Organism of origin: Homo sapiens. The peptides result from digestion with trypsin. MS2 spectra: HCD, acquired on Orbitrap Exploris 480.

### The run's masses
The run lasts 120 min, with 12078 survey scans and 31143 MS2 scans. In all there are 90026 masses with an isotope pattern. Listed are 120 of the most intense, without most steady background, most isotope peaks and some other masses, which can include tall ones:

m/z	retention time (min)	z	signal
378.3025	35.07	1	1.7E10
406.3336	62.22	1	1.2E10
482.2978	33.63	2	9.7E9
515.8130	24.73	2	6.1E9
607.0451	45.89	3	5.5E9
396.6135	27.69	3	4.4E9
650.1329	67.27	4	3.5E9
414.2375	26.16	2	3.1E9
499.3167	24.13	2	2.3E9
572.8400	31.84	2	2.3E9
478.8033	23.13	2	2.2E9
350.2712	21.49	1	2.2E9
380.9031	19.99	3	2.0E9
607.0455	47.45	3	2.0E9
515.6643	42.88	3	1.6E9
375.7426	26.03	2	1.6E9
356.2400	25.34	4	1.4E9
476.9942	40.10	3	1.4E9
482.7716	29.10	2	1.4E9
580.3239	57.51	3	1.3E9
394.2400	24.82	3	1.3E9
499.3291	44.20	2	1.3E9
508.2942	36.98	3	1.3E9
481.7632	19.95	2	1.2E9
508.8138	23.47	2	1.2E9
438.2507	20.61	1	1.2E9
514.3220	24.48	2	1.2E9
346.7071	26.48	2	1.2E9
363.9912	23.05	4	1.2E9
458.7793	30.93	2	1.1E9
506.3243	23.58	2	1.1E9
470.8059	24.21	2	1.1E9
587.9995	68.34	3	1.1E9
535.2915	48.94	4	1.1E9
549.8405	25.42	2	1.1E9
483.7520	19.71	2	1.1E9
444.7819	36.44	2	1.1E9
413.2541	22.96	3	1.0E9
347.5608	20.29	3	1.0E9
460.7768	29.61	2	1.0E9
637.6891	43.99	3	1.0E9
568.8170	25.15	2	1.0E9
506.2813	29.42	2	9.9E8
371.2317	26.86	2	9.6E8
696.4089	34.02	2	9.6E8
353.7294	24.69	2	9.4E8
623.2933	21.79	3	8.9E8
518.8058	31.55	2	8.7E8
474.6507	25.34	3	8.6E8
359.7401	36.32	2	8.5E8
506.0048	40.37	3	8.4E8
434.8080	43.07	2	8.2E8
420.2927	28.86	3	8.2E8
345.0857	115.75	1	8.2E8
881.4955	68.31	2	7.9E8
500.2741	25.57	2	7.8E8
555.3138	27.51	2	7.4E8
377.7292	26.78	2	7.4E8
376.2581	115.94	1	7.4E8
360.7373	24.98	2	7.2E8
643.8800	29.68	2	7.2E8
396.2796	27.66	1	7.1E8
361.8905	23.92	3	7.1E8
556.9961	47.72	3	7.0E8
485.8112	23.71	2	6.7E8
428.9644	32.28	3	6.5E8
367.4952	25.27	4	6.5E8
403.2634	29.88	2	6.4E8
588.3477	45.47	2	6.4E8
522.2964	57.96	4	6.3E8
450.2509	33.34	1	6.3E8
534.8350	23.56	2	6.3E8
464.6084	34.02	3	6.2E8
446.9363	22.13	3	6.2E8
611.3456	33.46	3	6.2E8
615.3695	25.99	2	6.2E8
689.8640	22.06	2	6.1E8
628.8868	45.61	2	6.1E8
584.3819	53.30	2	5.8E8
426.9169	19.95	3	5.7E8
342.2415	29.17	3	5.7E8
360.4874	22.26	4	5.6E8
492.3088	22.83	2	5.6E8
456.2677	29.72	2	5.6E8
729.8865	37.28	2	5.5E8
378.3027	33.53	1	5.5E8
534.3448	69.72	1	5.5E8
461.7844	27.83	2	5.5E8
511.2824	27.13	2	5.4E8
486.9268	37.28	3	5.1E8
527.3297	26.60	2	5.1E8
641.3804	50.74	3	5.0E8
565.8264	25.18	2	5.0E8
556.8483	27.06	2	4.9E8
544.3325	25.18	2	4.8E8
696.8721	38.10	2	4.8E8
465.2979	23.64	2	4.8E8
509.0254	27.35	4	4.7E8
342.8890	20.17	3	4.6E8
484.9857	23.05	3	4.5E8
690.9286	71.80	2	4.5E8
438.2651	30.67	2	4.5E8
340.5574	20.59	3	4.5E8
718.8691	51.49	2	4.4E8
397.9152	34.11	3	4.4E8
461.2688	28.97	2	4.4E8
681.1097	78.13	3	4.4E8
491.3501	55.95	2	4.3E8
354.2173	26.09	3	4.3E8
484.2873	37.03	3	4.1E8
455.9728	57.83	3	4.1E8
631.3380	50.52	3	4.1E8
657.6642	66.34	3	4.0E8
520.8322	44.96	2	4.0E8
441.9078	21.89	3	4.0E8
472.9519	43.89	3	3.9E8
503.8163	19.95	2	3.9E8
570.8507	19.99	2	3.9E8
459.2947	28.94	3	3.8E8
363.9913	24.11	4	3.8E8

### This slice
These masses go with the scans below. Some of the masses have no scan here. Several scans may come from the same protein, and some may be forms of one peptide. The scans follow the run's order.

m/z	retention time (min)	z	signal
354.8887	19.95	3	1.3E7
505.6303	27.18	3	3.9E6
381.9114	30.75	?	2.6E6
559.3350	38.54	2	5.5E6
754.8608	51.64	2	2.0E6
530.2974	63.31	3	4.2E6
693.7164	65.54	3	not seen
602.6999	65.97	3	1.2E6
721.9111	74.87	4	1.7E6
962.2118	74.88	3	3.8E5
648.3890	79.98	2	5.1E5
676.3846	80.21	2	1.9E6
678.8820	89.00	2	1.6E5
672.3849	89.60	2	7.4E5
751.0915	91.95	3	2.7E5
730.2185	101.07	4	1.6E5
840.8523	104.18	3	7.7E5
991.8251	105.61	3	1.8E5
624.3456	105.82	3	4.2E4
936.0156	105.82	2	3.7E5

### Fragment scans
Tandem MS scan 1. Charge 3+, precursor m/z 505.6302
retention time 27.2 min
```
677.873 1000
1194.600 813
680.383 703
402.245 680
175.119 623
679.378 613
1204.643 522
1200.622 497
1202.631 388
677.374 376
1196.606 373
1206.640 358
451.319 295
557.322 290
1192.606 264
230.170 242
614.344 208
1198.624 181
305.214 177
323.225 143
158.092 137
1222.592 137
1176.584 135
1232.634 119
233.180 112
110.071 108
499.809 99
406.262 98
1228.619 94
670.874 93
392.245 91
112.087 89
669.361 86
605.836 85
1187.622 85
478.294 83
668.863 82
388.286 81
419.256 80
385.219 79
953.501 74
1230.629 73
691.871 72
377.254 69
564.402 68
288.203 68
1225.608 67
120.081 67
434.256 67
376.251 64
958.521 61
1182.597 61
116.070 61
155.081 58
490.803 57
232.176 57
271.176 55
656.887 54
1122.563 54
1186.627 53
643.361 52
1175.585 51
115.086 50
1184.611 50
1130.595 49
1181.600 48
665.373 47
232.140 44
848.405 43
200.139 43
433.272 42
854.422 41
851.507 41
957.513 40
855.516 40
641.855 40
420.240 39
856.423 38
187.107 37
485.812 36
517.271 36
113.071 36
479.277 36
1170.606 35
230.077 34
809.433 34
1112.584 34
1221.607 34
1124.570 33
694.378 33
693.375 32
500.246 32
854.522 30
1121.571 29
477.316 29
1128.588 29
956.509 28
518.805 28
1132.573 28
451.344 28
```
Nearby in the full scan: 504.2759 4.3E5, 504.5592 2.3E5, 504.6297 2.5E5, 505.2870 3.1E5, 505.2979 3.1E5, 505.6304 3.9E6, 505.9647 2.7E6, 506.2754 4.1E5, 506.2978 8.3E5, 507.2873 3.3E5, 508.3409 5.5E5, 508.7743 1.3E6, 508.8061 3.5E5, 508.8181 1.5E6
Ions assigned: 175.119 is y1 | 288.203 is y2 | 402.245 is y3 | 517.271 is y4 | 518.805 is y6(2+) | 392.245 is b1 | 479.277 is b2 | 499.809 is b4(2+) | 557.322 is b5(2+) | 614.344 is b6(2+) | 158.092 is y1-NH3 | 271.176 is y2-NH3 | 385.219 is y3-NH3 | 500.246 is y4-NH3 | 490.803 is b4-H2O(2+) | 605.836 is b6-NH3(2+) | 112.087 is imm. R-NH3 | 305.214 is intact tag
Hits: {"[+304.2071]-SSSK[+304.2071]DNIR": "near certain"}

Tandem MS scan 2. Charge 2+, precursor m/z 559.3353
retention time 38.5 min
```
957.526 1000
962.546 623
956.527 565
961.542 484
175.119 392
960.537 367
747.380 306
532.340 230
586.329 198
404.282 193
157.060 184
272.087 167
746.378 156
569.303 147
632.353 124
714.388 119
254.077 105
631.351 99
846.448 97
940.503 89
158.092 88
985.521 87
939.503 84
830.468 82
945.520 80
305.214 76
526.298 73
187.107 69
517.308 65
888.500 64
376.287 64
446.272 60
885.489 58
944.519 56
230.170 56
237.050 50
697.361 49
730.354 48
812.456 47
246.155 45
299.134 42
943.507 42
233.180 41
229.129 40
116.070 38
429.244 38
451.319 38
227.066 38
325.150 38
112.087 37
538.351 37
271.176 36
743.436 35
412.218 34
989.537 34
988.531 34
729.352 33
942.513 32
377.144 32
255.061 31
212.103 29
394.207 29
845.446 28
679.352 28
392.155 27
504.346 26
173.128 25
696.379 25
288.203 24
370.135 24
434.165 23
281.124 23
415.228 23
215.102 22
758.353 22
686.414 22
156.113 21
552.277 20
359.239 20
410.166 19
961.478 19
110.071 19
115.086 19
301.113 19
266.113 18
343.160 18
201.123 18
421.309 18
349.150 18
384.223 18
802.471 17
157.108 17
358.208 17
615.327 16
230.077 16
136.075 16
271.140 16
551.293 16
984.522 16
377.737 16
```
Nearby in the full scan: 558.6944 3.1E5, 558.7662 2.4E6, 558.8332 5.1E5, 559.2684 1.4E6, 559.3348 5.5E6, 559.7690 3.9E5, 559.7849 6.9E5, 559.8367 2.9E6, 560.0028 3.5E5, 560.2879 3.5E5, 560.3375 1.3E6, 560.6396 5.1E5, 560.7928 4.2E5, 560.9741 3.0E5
Ions assigned: 175.119 is y1 | 288.203 is y2 | 586.329 is y6 | 714.388 is y7 | 404.282 is b1 | 532.340 is b2 | 686.414 is b4 | 743.436 is b5 | 830.468 is b6 | 157.108 is y1-H2O | 158.092 is y1-NH3 | 271.176 is y2-NH3 | 358.208 is y3-NH3 | 415.228 is y4-NH3 | 569.303 is y6-NH3 | 696.379 is y7-H2O | 697.361 is y7-NH3 | 812.456 is b6-H2O | 376.287 is a1 | 504.346 is a2 | 802.471 is a6 | 212.103 is internal PGG | 299.134 is internal PGGS | 412.218 is internal PGGSL | 112.087 is imm. R-NH3 | 305.214 is intact tag
Hits: {"[+304.2071]-VQPGGSLR": "near certain"}

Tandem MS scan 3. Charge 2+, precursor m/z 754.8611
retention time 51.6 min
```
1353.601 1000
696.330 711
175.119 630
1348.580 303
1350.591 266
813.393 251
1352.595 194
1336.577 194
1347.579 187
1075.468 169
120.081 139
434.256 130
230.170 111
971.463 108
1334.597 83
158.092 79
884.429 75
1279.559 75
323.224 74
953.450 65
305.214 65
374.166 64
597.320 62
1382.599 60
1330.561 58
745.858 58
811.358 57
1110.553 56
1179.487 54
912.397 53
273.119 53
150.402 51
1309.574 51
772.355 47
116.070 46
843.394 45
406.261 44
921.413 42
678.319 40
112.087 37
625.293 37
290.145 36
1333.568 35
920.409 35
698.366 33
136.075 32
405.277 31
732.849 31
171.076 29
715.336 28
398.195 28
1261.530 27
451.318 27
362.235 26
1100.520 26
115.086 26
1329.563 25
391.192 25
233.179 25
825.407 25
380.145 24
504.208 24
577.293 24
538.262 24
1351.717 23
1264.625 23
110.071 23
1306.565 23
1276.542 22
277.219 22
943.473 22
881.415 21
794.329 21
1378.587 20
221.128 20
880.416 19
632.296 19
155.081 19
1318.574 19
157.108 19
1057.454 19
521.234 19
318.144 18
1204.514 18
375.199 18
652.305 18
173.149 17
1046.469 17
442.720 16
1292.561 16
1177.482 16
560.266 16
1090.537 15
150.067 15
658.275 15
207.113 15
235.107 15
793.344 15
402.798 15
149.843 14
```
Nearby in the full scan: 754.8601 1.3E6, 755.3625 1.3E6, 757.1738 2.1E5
Ions assigned: 175.119 is y1 | 290.145 is y2 | 391.192 is y3 | 538.262 is y4 | 625.293 is y5 | 696.330 is y6 | 811.358 is y7 | 912.397 is y8 | 1075.468 is y9 | 434.256 is b1 | 597.320 is b2 | 698.366 is b3 | 813.393 is b4 | 884.429 is b5 | 971.463 is b6 | 1334.597 is b9 | 157.108 is y1-H2O | 158.092 is y1-NH3 | 273.119 is y2-NH3 | 374.166 is y3-NH3 | 521.234 is y4-NH3 | 678.319 is y6-H2O | 793.344 is y7-H2O | 794.329 is y7-NH3 | 1057.454 is y9-H2O | 953.450 is b6-H2O | 1100.520 is b7-H2O | 406.261 is a1 | 943.473 is a6 | 745.858 is precursor-H2O(2+) | 207.113 is internal SF-CO | 235.107 is internal SF | 380.145 is internal YTD | 112.087 is imm. R-NH3 | 120.081 is imm. F | 136.075 is imm. Y | 305.214 is intact tag
Hits: {"[+304.2071]-EYTDASFTN[+0.9840]R": "near certain"}

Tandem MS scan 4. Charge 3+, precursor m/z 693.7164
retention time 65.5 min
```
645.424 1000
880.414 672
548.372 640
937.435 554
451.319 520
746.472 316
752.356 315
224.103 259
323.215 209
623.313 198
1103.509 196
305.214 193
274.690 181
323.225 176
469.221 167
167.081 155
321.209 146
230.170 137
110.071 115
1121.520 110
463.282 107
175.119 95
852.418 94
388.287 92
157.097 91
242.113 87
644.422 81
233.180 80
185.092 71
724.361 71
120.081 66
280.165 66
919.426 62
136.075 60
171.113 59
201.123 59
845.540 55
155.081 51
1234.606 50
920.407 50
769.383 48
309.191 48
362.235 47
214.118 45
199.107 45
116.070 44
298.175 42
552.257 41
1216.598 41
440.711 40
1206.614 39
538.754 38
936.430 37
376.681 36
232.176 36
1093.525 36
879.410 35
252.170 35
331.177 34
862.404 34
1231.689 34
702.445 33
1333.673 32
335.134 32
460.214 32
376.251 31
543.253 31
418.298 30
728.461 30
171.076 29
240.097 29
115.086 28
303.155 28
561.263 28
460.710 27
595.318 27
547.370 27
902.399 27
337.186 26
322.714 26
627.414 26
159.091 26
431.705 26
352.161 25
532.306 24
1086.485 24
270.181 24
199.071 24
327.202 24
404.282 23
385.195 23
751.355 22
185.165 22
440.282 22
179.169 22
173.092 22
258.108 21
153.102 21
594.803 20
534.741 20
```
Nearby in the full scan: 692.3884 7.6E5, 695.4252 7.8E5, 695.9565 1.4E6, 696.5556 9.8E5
Ions assigned: 451.319 is y1 | 548.372 is y2 | 274.690 is y2(2+) | 645.424 is y3 | 323.215 is y3(2+) | 746.472 is y4 | 845.540 is y5 | 362.235 is b1 | 463.282 is b2 | 623.313 is b3 | 752.356 is b4 | 880.414 is b5 | 937.435 is b6 | 1121.520 is b8 | 1234.606 is b9 | 1333.673 is b10 | 627.414 is y3-H2O | 728.461 is y4-H2O | 862.404 is b5-H2O | 919.426 is b6-H2O | 920.407 is b6-NH3 | 1103.509 is b8-H2O | 1216.598 is b9-H2O | 595.318 is a3 | 724.361 is a4 | 852.418 is a5 | 1093.525 is a8 | 1206.614 is a9 | 155.081 is internal GP | 157.097 is internal PS-CO | 167.081 is internal PS-H2O | 171.113 is internal TP-CO | 185.092 is internal PS | 199.107 is internal TP | 201.123 is internal SI | 224.103 is internal GPS-H2O | 240.097 is internal EQ-H2O | 242.113 is internal GPS | 258.108 is internal EQ | 280.165 is internal PSI-H2O | 298.175 is internal PSI | 305.214 is intact tag
Hits: {"[+304.2071]-GTC[+57.0215]EQGPSIVTPPK[+304.2071]": "near certain"}

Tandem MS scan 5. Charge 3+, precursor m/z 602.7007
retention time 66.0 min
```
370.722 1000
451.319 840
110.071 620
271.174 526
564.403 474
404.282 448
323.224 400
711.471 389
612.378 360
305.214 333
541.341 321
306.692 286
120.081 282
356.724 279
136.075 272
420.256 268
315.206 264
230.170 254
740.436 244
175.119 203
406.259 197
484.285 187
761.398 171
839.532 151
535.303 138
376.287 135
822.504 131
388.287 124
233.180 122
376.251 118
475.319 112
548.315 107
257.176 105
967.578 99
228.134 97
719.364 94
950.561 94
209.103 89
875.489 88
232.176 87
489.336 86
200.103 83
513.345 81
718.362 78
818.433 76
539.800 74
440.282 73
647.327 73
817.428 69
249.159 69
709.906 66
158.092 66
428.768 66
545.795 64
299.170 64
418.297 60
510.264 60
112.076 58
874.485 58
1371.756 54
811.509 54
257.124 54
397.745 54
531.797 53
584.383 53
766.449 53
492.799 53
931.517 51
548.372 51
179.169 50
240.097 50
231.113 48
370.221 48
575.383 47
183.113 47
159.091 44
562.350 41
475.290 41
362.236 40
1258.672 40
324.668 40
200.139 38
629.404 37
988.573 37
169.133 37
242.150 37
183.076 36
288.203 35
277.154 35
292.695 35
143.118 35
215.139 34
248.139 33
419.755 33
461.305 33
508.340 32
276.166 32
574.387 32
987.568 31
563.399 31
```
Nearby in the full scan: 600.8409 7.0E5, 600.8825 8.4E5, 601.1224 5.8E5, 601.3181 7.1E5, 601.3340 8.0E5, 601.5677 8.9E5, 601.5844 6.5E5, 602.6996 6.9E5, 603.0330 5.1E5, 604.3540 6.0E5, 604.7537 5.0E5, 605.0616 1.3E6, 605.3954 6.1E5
Ions assigned: 451.319 is y1 | 564.403 is y2 | 711.471 is y3 | 839.532 is y4 | 404.282 is b1 | 541.341 is b2 | 271.174 is b2(2+) | 612.378 is b3 | 306.692 is b3(2+) | 740.436 is b4 | 370.722 is b4(2+) | 420.256 is b5(2+) | 484.285 is b6(2+) | 548.315 is b7(2+) | 822.504 is y4-NH3 | 950.561 is y5-NH3 | 539.800 is b7-NH3(2+) | 376.287 is a1 | 513.345 is a2 | 584.383 is a3 | 200.103 is internal AQ | 200.139 is internal QV-CO | 209.103 is internal HA | 228.134 is internal QV | 257.124 is internal QQ | 299.170 is internal AQV | 110.071 is imm. H | 120.081 is imm. F | 305.214 is intact tag
Hits: {"[+304.2071]-VHAQVQQFLK[+304.2071]": "near certain"}

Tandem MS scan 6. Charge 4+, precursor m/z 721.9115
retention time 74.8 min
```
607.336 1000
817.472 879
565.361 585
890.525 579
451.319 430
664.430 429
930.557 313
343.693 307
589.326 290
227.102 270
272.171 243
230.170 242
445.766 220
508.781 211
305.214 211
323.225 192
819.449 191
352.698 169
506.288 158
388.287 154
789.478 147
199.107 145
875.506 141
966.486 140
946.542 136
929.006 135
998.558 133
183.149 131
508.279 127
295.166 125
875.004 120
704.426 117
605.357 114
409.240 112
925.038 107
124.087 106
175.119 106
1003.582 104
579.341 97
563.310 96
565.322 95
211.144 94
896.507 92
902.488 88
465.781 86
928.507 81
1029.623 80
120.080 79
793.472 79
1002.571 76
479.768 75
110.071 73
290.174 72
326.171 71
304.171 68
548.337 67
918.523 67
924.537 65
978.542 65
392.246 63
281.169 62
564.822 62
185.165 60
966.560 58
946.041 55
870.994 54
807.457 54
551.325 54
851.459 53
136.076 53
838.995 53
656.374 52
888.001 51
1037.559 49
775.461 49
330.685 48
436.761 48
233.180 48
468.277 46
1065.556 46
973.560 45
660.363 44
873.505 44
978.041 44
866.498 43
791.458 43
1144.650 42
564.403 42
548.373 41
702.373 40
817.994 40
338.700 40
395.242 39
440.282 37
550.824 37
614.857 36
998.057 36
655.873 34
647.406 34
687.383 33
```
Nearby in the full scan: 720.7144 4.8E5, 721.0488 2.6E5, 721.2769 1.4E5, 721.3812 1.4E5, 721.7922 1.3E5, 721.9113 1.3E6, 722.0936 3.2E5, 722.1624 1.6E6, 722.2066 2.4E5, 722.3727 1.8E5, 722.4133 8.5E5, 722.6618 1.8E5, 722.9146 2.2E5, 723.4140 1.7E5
Ions assigned: 451.319 is y1 | 565.361 is y2 | 664.430 is y3 | 793.472 is y4 | 890.525 is y5 | 445.766 is y5(2+) | 1037.559 is y6 | 870.994 is y10(2+) | 928.507 is y11(2+) | 978.041 is y12(2+) | 392.246 is b1 | 506.288 is b2 | 607.336 is b3 | 817.472 is b5 | 930.557 is b6 | 1029.623 is b7 | 1144.650 is b8 | 875.004 is b11(2+) | 924.537 is b12(2+) | 998.057 is b13(2+) | 548.337 is y2-NH3 | 647.406 is y3-NH3 | 775.461 is y4-H2O | 873.505 is y5-NH3 | 436.761 is y5-H2O(2+) | 973.560 is y6-CH4SO | 838.995 is y10-CH4SO(2+) | 896.507 is y11-CH4SO(2+) | 946.041 is y12-CH4SO(2+) | 589.326 is b3-H2O | 866.498 is b11-NH3(2+) | 579.341 is a3 | 789.478 is a5 | 183.149 is internal PI-CO | 199.107 is internal TP | 211.144 is internal PI | 227.102 is internal PE | 326.171 is internal PEV | 605.357 is internal DGK[+304.2071] | 704.426 is internal VDGK[+304.2071] | 305.214 is intact tag | 875.506 is b11(2+) iso1 | 925.038 is b12(2+) iso1 | 929.006 is y11(2+) iso1 | 978.542 is y12(2+) iso1
Hits: {"[+304.2071]-SNTPILVDGK[+304.2071]DVM[+15.9949]PEVNK[+304.2071]": "near certain"}

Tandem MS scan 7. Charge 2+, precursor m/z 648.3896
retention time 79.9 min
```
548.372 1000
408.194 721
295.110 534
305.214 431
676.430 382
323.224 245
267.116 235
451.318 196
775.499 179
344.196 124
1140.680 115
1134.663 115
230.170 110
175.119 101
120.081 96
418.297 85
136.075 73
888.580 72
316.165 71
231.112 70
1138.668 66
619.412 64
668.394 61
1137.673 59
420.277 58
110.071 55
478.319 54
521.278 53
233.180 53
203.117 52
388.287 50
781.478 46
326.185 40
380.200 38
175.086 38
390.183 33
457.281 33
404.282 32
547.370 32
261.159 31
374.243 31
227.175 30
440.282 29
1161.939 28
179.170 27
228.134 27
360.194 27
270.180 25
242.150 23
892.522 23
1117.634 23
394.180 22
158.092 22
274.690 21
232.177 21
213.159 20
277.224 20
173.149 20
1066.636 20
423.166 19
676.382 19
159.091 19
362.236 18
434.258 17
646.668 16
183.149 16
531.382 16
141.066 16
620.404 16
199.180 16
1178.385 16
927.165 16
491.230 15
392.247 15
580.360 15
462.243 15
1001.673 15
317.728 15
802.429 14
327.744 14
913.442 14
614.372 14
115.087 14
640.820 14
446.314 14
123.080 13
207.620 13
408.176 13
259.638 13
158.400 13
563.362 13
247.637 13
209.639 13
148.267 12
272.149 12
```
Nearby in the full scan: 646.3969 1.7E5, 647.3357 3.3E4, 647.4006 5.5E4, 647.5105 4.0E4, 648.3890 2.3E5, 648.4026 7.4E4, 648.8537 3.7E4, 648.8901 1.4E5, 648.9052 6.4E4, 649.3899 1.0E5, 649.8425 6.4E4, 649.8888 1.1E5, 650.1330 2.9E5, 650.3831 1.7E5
Ions assigned: 451.318 is y1 | 548.372 is y2 | 619.412 is y3 | 676.430 is y4 | 775.499 is y5 | 888.580 is y6 | 1001.673 is y7 | 295.110 is b2 | 408.194 is b3 | 521.278 is b4 | 231.112 is b2-CH4SO | 344.196 is b3-CH4SO | 390.183 is b3-H2O | 457.281 is b4-CH4SO | 267.116 is a2 | 380.200 is a3 | 199.180 is internal LL-CO | 213.159 is internal LV | 227.175 is internal LL | 228.134 is internal VGA | 261.159 is internal FL | 270.180 is internal LVG | 374.243 is internal FLL | 120.081 is imm. F | 305.214 is intact tag
Hits: {"M[+15.9949]FLLVGAPK[+304.2071]": "near certain"}

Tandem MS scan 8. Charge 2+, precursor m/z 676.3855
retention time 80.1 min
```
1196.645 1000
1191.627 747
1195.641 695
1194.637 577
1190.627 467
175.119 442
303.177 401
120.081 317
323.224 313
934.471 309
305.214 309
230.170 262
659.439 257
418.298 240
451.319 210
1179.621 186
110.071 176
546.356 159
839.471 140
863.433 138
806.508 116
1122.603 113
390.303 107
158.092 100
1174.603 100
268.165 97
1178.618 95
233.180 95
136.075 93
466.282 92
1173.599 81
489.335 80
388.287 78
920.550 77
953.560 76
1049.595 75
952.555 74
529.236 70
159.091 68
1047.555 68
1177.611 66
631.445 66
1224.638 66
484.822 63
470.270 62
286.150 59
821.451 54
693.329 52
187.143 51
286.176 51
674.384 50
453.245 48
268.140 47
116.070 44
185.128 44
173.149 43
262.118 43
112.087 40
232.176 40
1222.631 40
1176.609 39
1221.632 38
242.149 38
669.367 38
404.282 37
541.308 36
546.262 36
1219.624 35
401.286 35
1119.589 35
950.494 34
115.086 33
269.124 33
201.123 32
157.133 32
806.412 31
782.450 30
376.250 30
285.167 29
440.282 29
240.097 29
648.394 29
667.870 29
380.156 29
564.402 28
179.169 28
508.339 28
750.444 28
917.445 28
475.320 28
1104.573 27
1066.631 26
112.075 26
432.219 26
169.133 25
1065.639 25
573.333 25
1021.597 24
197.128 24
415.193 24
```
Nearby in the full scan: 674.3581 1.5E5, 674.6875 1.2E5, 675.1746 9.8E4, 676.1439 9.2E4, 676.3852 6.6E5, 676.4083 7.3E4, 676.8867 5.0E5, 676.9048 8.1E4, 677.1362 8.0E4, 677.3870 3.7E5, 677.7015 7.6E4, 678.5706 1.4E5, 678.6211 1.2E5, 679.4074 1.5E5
Ions assigned: 175.119 is y1 | 303.177 is y2 | 432.219 is y3 | 546.262 is y4 | 693.329 is y5 | 806.412 is y6 | 863.433 is y7 | 934.471 is y8 | 418.298 is b1 | 489.335 is b2 | 546.356 is b3 | 659.439 is b4 | 806.508 is b5 | 920.550 is b6 | 1049.595 is b7 | 158.092 is y1-NH3 | 285.167 is y2-H2O | 286.150 is y2-NH3 | 415.193 is y3-NH3 | 529.236 is y4-NH3 | 917.445 is y8-NH3 | 390.303 is a1 | 631.445 is a4 | 1021.597 is a7 | 667.870 is precursor-NH3(2+) | 242.149 is internal AGL | 112.087 is imm. R-NH3 | 120.081 is imm. F | 305.214 is intact tag
Hits: {"[+304.2071]-LAGLFNEQR": "near certain"}

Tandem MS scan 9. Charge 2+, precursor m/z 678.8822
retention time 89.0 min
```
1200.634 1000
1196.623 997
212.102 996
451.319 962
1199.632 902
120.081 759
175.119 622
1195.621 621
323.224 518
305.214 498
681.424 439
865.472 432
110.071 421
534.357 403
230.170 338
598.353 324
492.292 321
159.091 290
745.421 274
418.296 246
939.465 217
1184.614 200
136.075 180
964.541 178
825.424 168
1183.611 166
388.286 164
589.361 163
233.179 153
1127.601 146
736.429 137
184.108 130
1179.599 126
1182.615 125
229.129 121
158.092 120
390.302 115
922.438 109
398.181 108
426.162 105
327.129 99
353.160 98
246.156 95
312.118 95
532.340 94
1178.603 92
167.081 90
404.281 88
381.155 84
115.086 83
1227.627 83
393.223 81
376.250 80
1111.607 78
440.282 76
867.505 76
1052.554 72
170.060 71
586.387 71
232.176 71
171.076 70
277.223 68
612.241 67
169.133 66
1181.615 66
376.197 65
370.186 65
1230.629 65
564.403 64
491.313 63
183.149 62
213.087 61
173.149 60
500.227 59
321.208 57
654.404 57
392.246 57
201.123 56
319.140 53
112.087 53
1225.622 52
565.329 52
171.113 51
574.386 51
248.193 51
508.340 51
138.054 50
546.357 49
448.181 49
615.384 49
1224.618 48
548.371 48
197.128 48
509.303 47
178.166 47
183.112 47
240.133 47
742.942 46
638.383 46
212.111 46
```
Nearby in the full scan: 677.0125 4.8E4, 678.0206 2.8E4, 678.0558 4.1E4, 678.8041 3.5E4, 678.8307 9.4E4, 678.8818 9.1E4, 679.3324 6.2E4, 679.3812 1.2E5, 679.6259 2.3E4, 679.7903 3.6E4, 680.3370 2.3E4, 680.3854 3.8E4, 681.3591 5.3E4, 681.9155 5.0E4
Ions assigned: 175.119 is y1 | 246.156 is y2 | 393.223 is y3 | 492.292 is y4 | 825.424 is y7 | 939.465 is y8 | 418.296 is b1 | 532.340 is b2 | 589.361 is b3 | 736.429 is b4 | 865.472 is b5 | 964.541 is b6 | 1111.607 is b7 | 158.092 is y1-NH3 | 229.129 is y2-NH3 | 376.197 is y3-NH3 | 922.438 is y8-NH3 | 390.302 is a1 | 319.140 is internal NGF | 448.181 is internal NGFE | 112.087 is imm. R-NH3 | 120.081 is imm. F | 305.214 is intact tag
Hits: {"[+304.2071]-LNGFEVFAR": "near certain"}

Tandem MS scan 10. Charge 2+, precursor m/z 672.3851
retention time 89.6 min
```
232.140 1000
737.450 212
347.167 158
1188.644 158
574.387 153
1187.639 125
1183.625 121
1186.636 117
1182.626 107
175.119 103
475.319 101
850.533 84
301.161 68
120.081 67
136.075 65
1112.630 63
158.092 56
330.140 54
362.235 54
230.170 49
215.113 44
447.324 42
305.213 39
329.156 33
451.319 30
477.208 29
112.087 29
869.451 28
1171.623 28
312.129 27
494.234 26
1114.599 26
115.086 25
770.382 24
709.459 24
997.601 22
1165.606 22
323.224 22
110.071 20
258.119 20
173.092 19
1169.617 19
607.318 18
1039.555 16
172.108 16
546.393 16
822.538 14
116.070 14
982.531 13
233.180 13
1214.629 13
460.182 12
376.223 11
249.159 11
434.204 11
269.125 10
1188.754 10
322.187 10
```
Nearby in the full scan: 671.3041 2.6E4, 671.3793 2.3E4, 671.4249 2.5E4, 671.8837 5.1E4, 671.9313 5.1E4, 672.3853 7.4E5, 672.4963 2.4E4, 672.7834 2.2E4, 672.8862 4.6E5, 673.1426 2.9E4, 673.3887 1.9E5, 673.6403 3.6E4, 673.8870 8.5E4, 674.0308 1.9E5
Ions assigned: 175.119 is y1 | 232.140 is y2 | 347.167 is y3 | 494.234 is y4 | 607.318 is y5 | 770.382 is y6 | 869.451 is y7 | 982.531 is y8 | 362.235 is b1 | 475.319 is b2 | 574.387 is b3 | 737.450 is b4 | 850.533 is b5 | 997.601 is b6 | 1112.630 is b7 | 158.092 is y1-NH3 | 215.113 is y2-NH3 | 329.156 is y3-H2O | 330.140 is y3-NH3 | 477.208 is y4-NH3 | 447.324 is a2 | 546.393 is a3 | 709.459 is a4 | 822.538 is a5 | 376.223 is internal IVY | 112.087 is imm. R-NH3 | 120.081 is imm. F | 136.075 is imm. Y | 305.213 is intact tag
Hits: {"[+304.2071]-GIVYIFN[+0.9840]GR": "near certain"}

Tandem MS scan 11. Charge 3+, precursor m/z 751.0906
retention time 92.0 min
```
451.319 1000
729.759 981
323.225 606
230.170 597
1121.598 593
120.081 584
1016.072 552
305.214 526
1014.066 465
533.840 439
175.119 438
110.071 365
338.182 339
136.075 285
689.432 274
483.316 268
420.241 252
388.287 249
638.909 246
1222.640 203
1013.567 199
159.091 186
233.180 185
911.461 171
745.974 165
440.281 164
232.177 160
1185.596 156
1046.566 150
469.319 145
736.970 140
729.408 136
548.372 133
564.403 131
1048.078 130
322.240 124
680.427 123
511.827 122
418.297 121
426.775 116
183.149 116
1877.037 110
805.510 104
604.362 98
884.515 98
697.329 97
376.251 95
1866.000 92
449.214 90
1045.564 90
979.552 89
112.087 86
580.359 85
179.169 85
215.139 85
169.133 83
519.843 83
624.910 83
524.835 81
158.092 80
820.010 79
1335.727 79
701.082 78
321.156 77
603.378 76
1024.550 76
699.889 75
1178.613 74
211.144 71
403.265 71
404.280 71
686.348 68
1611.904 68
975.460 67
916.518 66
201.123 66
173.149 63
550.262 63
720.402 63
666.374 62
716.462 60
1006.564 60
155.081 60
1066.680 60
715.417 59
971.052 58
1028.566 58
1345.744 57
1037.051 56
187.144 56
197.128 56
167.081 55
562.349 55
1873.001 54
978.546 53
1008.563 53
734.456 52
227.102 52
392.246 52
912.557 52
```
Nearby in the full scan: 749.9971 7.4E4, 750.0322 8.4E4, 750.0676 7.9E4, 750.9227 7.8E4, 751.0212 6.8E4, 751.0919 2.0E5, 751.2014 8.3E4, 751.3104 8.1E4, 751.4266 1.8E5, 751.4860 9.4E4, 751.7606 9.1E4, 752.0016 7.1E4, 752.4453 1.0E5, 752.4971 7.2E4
Ions assigned: 175.119 is y1 | 338.182 is y2 | 975.460 is y7 | 1185.596 is y9 | 916.518 is y12(2+) | 420.241 is b1 | 426.775 is b2(2+) | 483.316 is b3(2+) | 1066.680 is b4 | 533.840 is b4(2+) | 638.909 is b6(2+) | 689.432 is b7(2+) | 745.974 is b8(2+) | 158.092 is y1-NH3 | 321.156 is y2-NH3 | 449.214 is y3-H2O | 550.262 is y4-CH4SO | 697.329 is y5-CH4SO | 911.461 is y7-CH4SO | 1024.550 is y8-CH4SO | 1121.598 is y9-CH4SO | 1222.640 is y10-CH4SO | 1335.727 is y11-CH4SO | 524.835 is b4-H2O(2+) | 680.427 is b7-H2O(2+) | 736.970 is b8-H2O(2+) | 884.515 is b10-NH3(2+) | 392.246 is a1 | 729.759 is precursor-CH4SO(3+) | 112.087 is imm. R-NH3 | 120.081 is imm. F | 136.075 is imm. Y | 305.214 is intact tag
Hits: {"[+304.2071]-DK[+304.2071]LTPITIFM[+15.9949]EYR": "near certain"}

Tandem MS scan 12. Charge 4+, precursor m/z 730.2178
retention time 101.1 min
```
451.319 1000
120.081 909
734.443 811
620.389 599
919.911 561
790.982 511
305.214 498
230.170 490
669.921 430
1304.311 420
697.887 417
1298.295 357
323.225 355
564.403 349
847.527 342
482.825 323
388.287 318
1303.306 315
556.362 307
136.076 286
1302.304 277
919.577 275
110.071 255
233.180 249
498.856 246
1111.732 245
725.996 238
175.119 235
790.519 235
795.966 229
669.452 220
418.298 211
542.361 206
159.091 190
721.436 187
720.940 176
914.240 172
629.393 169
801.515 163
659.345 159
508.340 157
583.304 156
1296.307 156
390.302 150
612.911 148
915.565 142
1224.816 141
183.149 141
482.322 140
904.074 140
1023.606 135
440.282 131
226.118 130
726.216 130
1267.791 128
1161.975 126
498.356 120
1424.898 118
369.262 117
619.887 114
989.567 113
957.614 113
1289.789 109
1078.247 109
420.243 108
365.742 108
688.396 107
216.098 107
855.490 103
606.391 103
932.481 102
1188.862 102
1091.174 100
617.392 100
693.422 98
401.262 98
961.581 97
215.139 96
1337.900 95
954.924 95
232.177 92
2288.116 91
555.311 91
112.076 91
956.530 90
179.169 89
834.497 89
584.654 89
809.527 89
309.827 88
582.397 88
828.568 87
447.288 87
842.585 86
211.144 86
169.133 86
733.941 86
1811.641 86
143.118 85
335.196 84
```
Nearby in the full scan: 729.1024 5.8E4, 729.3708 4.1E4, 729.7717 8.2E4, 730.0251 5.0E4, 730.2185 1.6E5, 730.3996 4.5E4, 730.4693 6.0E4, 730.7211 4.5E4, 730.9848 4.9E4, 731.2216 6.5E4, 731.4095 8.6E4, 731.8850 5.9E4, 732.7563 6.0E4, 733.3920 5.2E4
Ions assigned: 451.319 is y1 | 564.403 is y2 | 498.856 is y3(2+) | 1224.816 is y5 | 612.911 is y5(2+) | 1337.900 is y6 | 669.452 is y6(2+) | 725.996 is y7(2+) | 790.519 is y8(2+) | 1091.174 is y13(2+) | 369.262 is b1(2+) | 482.825 is b3(2+) | 556.362 is b4(2+) | 620.389 is b5(2+) | 669.921 is b6(2+) | 734.443 is b7(2+) | 790.982 is b8(2+) | 847.527 is b9(2+) | 904.074 is b10(2+) | 961.581 is b11(2+) | 120.081 is imm. F | 305.214 is intact tag
Hits: {"[+304.2071]-K[+304.2071]LNFQVELLLDK[+304.2071]LK[+304.2071]": "near certain"}

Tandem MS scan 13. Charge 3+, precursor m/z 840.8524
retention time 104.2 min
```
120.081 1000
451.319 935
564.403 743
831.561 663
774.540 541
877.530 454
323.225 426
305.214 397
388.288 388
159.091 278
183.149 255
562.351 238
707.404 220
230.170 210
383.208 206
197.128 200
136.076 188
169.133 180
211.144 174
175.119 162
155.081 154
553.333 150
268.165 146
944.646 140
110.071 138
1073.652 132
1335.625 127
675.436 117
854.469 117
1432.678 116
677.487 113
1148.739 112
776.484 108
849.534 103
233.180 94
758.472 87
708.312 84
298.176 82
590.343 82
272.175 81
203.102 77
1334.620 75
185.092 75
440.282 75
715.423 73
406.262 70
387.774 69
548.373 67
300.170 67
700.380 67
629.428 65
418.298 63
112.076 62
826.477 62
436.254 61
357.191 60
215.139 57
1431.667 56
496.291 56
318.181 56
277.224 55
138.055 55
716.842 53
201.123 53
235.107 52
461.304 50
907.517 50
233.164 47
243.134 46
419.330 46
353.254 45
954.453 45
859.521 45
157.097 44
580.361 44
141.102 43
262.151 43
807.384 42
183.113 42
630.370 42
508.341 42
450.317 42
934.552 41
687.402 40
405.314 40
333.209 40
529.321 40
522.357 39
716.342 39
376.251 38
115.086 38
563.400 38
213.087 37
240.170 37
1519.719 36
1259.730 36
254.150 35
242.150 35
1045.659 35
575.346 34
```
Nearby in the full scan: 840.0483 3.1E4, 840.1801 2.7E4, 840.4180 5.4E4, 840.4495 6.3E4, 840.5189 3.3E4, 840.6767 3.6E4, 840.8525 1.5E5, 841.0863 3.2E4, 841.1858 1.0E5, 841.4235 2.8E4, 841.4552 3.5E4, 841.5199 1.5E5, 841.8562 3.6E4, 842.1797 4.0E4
Ions assigned: 451.319 is y1 | 564.403 is y2 | 677.487 is y3 | 774.540 is y4 | 387.774 is y4(2+) | 831.561 is y5 | 944.646 is y6 | 1148.739 is y8 | 203.102 is b2 | 877.530 is b5 | 1073.652 is b7 | 1259.730 is b8 | 630.370 is b8(2+) | 715.423 is b10(2+) | 185.092 is b2-H2O | 298.176 is b3-H2O | 859.521 is b5-H2O | 849.534 is a5 | 1045.659 is a7 | 155.081 is internal GP | 169.133 is internal PV-CO | 183.149 is internal PI-CO | 197.128 is internal PV | 211.144 is internal PI | 215.139 is internal TI | 243.134 is internal IE | 268.165 is internal LGP | 272.175 is internal WL-CO | 300.170 is internal WL | 318.181 is internal LGF | 357.191 is internal WLG | 383.208 is internal PVW | 496.291 is internal PVWL | 562.351 is internal EK[+304.2071] | 629.428 is internal K[+304.2071]PV | 675.436 is internal IEK[+304.2071] | 700.380 is internal PVWLGF | 758.472 is internal EK[+304.2071]PV | 776.484 is internal TIEK[+304.2071] | 120.081 is imm. F | 159.091 is imm. W | 305.214 is intact tag
Hits: {"TTIEK[+304.2071]PVWLGFLGPIIK[+304.2071]": "near certain"}

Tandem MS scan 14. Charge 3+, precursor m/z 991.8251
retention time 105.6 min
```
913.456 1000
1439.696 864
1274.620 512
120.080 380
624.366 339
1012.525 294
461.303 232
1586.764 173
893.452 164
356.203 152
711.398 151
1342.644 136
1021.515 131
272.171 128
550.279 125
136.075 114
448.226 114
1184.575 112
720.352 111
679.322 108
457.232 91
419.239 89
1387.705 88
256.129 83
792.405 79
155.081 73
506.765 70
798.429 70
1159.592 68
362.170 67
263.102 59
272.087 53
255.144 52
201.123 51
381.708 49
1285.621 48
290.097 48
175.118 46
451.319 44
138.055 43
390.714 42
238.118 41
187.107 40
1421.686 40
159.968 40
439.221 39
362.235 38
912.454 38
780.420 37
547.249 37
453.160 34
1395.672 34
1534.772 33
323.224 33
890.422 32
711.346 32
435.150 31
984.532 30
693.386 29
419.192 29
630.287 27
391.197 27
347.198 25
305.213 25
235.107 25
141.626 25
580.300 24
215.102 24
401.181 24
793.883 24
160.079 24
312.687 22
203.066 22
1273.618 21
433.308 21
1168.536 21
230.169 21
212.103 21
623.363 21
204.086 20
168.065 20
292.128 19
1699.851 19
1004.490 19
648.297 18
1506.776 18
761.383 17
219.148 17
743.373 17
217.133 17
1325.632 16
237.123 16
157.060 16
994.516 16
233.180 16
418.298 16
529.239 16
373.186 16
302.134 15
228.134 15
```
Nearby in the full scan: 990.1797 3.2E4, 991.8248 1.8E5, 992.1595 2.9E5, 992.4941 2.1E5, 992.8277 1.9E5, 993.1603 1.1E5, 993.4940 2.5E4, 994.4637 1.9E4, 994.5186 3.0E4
Ions assigned: 175.118 is y1 | 272.171 is y2 | 419.239 is y3 | 550.279 is y4 | 679.322 is y5 | 792.405 is y6 | 893.452 is y7 | 1021.515 is y8 | 1184.575 is y9 | 1285.621 is y10 | 1342.644 is y11 | 1439.696 is y12 | 720.352 is y12(2+) | 1586.764 is y13 | 793.883 is y13(2+) | 1699.851 is y14 | 362.235 is b1 | 461.303 is b2 | 624.366 is b3 | 711.398 is b4 | 798.429 is b5 | 913.456 is b6 | 1012.525 is b7 | 1159.592 is b8 | 1274.620 is b9 | 1387.705 is b10 | 1534.772 is b11 | 255.144 is y2-NH3 | 1004.490 is y8-NH3 | 1421.686 is y12-H2O | 711.346 is y12-H2O(2+) | 693.386 is b4-H2O | 780.420 is b5-H2O | 994.516 is b7-H2O | 433.308 is a2 | 984.532 is a7 | 1506.776 is a11 | 155.081 is internal PG | 187.107 is internal DV-CO | 203.066 is internal SD | 215.102 is internal DV | 235.107 is internal FD-CO | 238.118 is internal PGT-H2O | 256.129 is internal PGT | 263.102 is internal FD | 272.087 is internal SSD-H2O | 290.097 is internal SSD | 292.128 is internal YQ | 302.134 is internal SDV | 362.170 is internal DVF | 419.192 is internal PGTY | 453.160 is internal YSSD | 547.249 is internal PGTYQ | 648.297 is internal PGTYQT | 120.080 is imm. F | 136.075 is imm. Y | 305.213 is intact tag
Hits: {"[+304.2071]-GVYSSDVFDIFPGTYQTLEMFPR": "near certain"}

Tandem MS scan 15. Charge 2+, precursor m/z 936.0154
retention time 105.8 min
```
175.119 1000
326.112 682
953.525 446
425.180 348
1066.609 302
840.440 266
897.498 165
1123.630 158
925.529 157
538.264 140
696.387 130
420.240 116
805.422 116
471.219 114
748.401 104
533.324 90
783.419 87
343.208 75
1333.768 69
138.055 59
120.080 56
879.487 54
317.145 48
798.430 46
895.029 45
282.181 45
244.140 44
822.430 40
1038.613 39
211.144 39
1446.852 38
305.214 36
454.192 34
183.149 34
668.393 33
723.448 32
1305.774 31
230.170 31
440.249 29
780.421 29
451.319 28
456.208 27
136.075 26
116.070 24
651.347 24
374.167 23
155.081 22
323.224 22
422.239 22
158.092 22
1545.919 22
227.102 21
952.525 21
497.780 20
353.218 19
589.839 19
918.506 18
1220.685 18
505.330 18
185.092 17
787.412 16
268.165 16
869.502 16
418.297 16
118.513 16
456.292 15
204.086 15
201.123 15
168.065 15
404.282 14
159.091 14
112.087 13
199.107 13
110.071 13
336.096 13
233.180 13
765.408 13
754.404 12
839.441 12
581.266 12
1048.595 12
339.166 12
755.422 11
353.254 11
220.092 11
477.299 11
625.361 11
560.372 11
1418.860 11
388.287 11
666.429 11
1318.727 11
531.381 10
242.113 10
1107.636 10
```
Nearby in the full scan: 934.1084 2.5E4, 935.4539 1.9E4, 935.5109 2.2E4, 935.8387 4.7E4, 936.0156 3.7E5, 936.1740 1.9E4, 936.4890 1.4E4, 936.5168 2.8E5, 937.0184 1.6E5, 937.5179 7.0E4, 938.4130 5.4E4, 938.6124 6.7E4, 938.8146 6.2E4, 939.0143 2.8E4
Ions assigned: 175.119 is y1 | 326.112 is y2 | 425.180 is y3 | 538.264 is y4 | 651.347 is y5 | 748.401 is y6 | 805.422 is y7 | 918.506 is y8 | 420.240 is b1 | 533.324 is b2 | 696.387 is b3 | 783.419 is b4 | 840.440 is b5 | 953.525 is b6 | 1066.609 is b7 | 1123.630 is b8 | 1220.685 is b9 | 1333.768 is b10 | 1446.852 is b11 | 1545.919 is b12 | 158.092 is y1-NH3 | 765.408 is b4-H2O | 822.430 is b5-H2O | 1048.595 is b7-H2O | 505.330 is a2 | 668.393 is a3 | 755.422 is a4 | 925.529 is a6 | 1038.613 is a7 | 1305.774 is a10 | 1418.860 is a11 | 155.081 is internal GP | 183.149 is internal PL-CO | 211.144 is internal PL | 268.165 is internal IGP | 112.087 is imm. R-NH3 | 136.075 is imm. Y | 305.214 is intact tag
Hits: {"[+304.2071]-DLYSGLIGPLIVC[+47.9847]R": "very likely"}

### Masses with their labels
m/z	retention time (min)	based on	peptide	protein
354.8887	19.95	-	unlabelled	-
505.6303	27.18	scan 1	[+304.2071]-SSSK[+304.2071]DNIR	CP
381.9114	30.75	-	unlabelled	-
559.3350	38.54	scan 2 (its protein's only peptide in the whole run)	[+304.2071]-VQPGGSLR	IGHV3-23 (or a close relative) (rests on one peptide)
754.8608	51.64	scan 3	[+304.2071]-EYTDASFTN[+0.9840]R	CP
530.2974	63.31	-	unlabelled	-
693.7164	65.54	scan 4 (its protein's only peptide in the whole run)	[+304.2071]-GTC[+57.0215]EQGPSIVTPPK[+304.2071]	IGFBP7 (rests on one peptide)
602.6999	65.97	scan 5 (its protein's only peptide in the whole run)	[+304.2071]-VHAQVQQFLK[+304.2071]	WASHC5 (rests on one peptide)
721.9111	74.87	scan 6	[+304.2071]-SNTPILVDGK[+304.2071]DVM[+15.9949]PEVNK[+304.2071]	GPI
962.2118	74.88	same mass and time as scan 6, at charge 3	[+304.2071]-SNTPILVDGK[+304.2071]DVM[+15.9949]PEVNK[+304.2071]	GPI
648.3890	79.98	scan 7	M[+15.9949]FLLVGAPK[+304.2071]	ITGAV
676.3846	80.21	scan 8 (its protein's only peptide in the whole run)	[+304.2071]-LAGLFNEQR	HYOU1 (rests on one peptide)
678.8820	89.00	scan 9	[+304.2071]-LNGFEVFAR	ITGAV
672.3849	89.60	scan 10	[+304.2071]-GIVYIFN[+0.9840]GR	ITGAV
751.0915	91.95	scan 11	[+304.2071]-DK[+304.2071]LTPITIFM[+15.9949]EYR	ITGAV
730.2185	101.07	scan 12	[+304.2071]-K[+304.2071]LNFQVELLLDK[+304.2071]LK[+304.2071]	ITGAV
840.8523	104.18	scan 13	TTIEK[+304.2071]PVWLGFLGPIIK[+304.2071]	CP
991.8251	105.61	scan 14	[+304.2071]-GVYSSDVFDIFPGTYQTLEMFPR	CP
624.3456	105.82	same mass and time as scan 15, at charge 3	[+304.2071]-DLYSGLIGPLIVC[+47.9847]R	CP
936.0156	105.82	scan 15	[+304.2071]-DLYSGLIGPLIVC[+47.9847]R	CP

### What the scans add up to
- Scans 1, 3, 13, 14 and 15: 5 peptides of Ceruloplasmin (CP, P00450). These scans cover residues 82-98, 360-367, 427-436, 888-901 and 1009-1031 of its 1065 residues.
- Scans 7, 9, 10, 11 and 12: 5 peptides of Integrin alpha-V (ITGAV, P06756). These scans cover residues 64-72, 361-369, 401-409, 520-533 and 580-592 of its 1048 residues.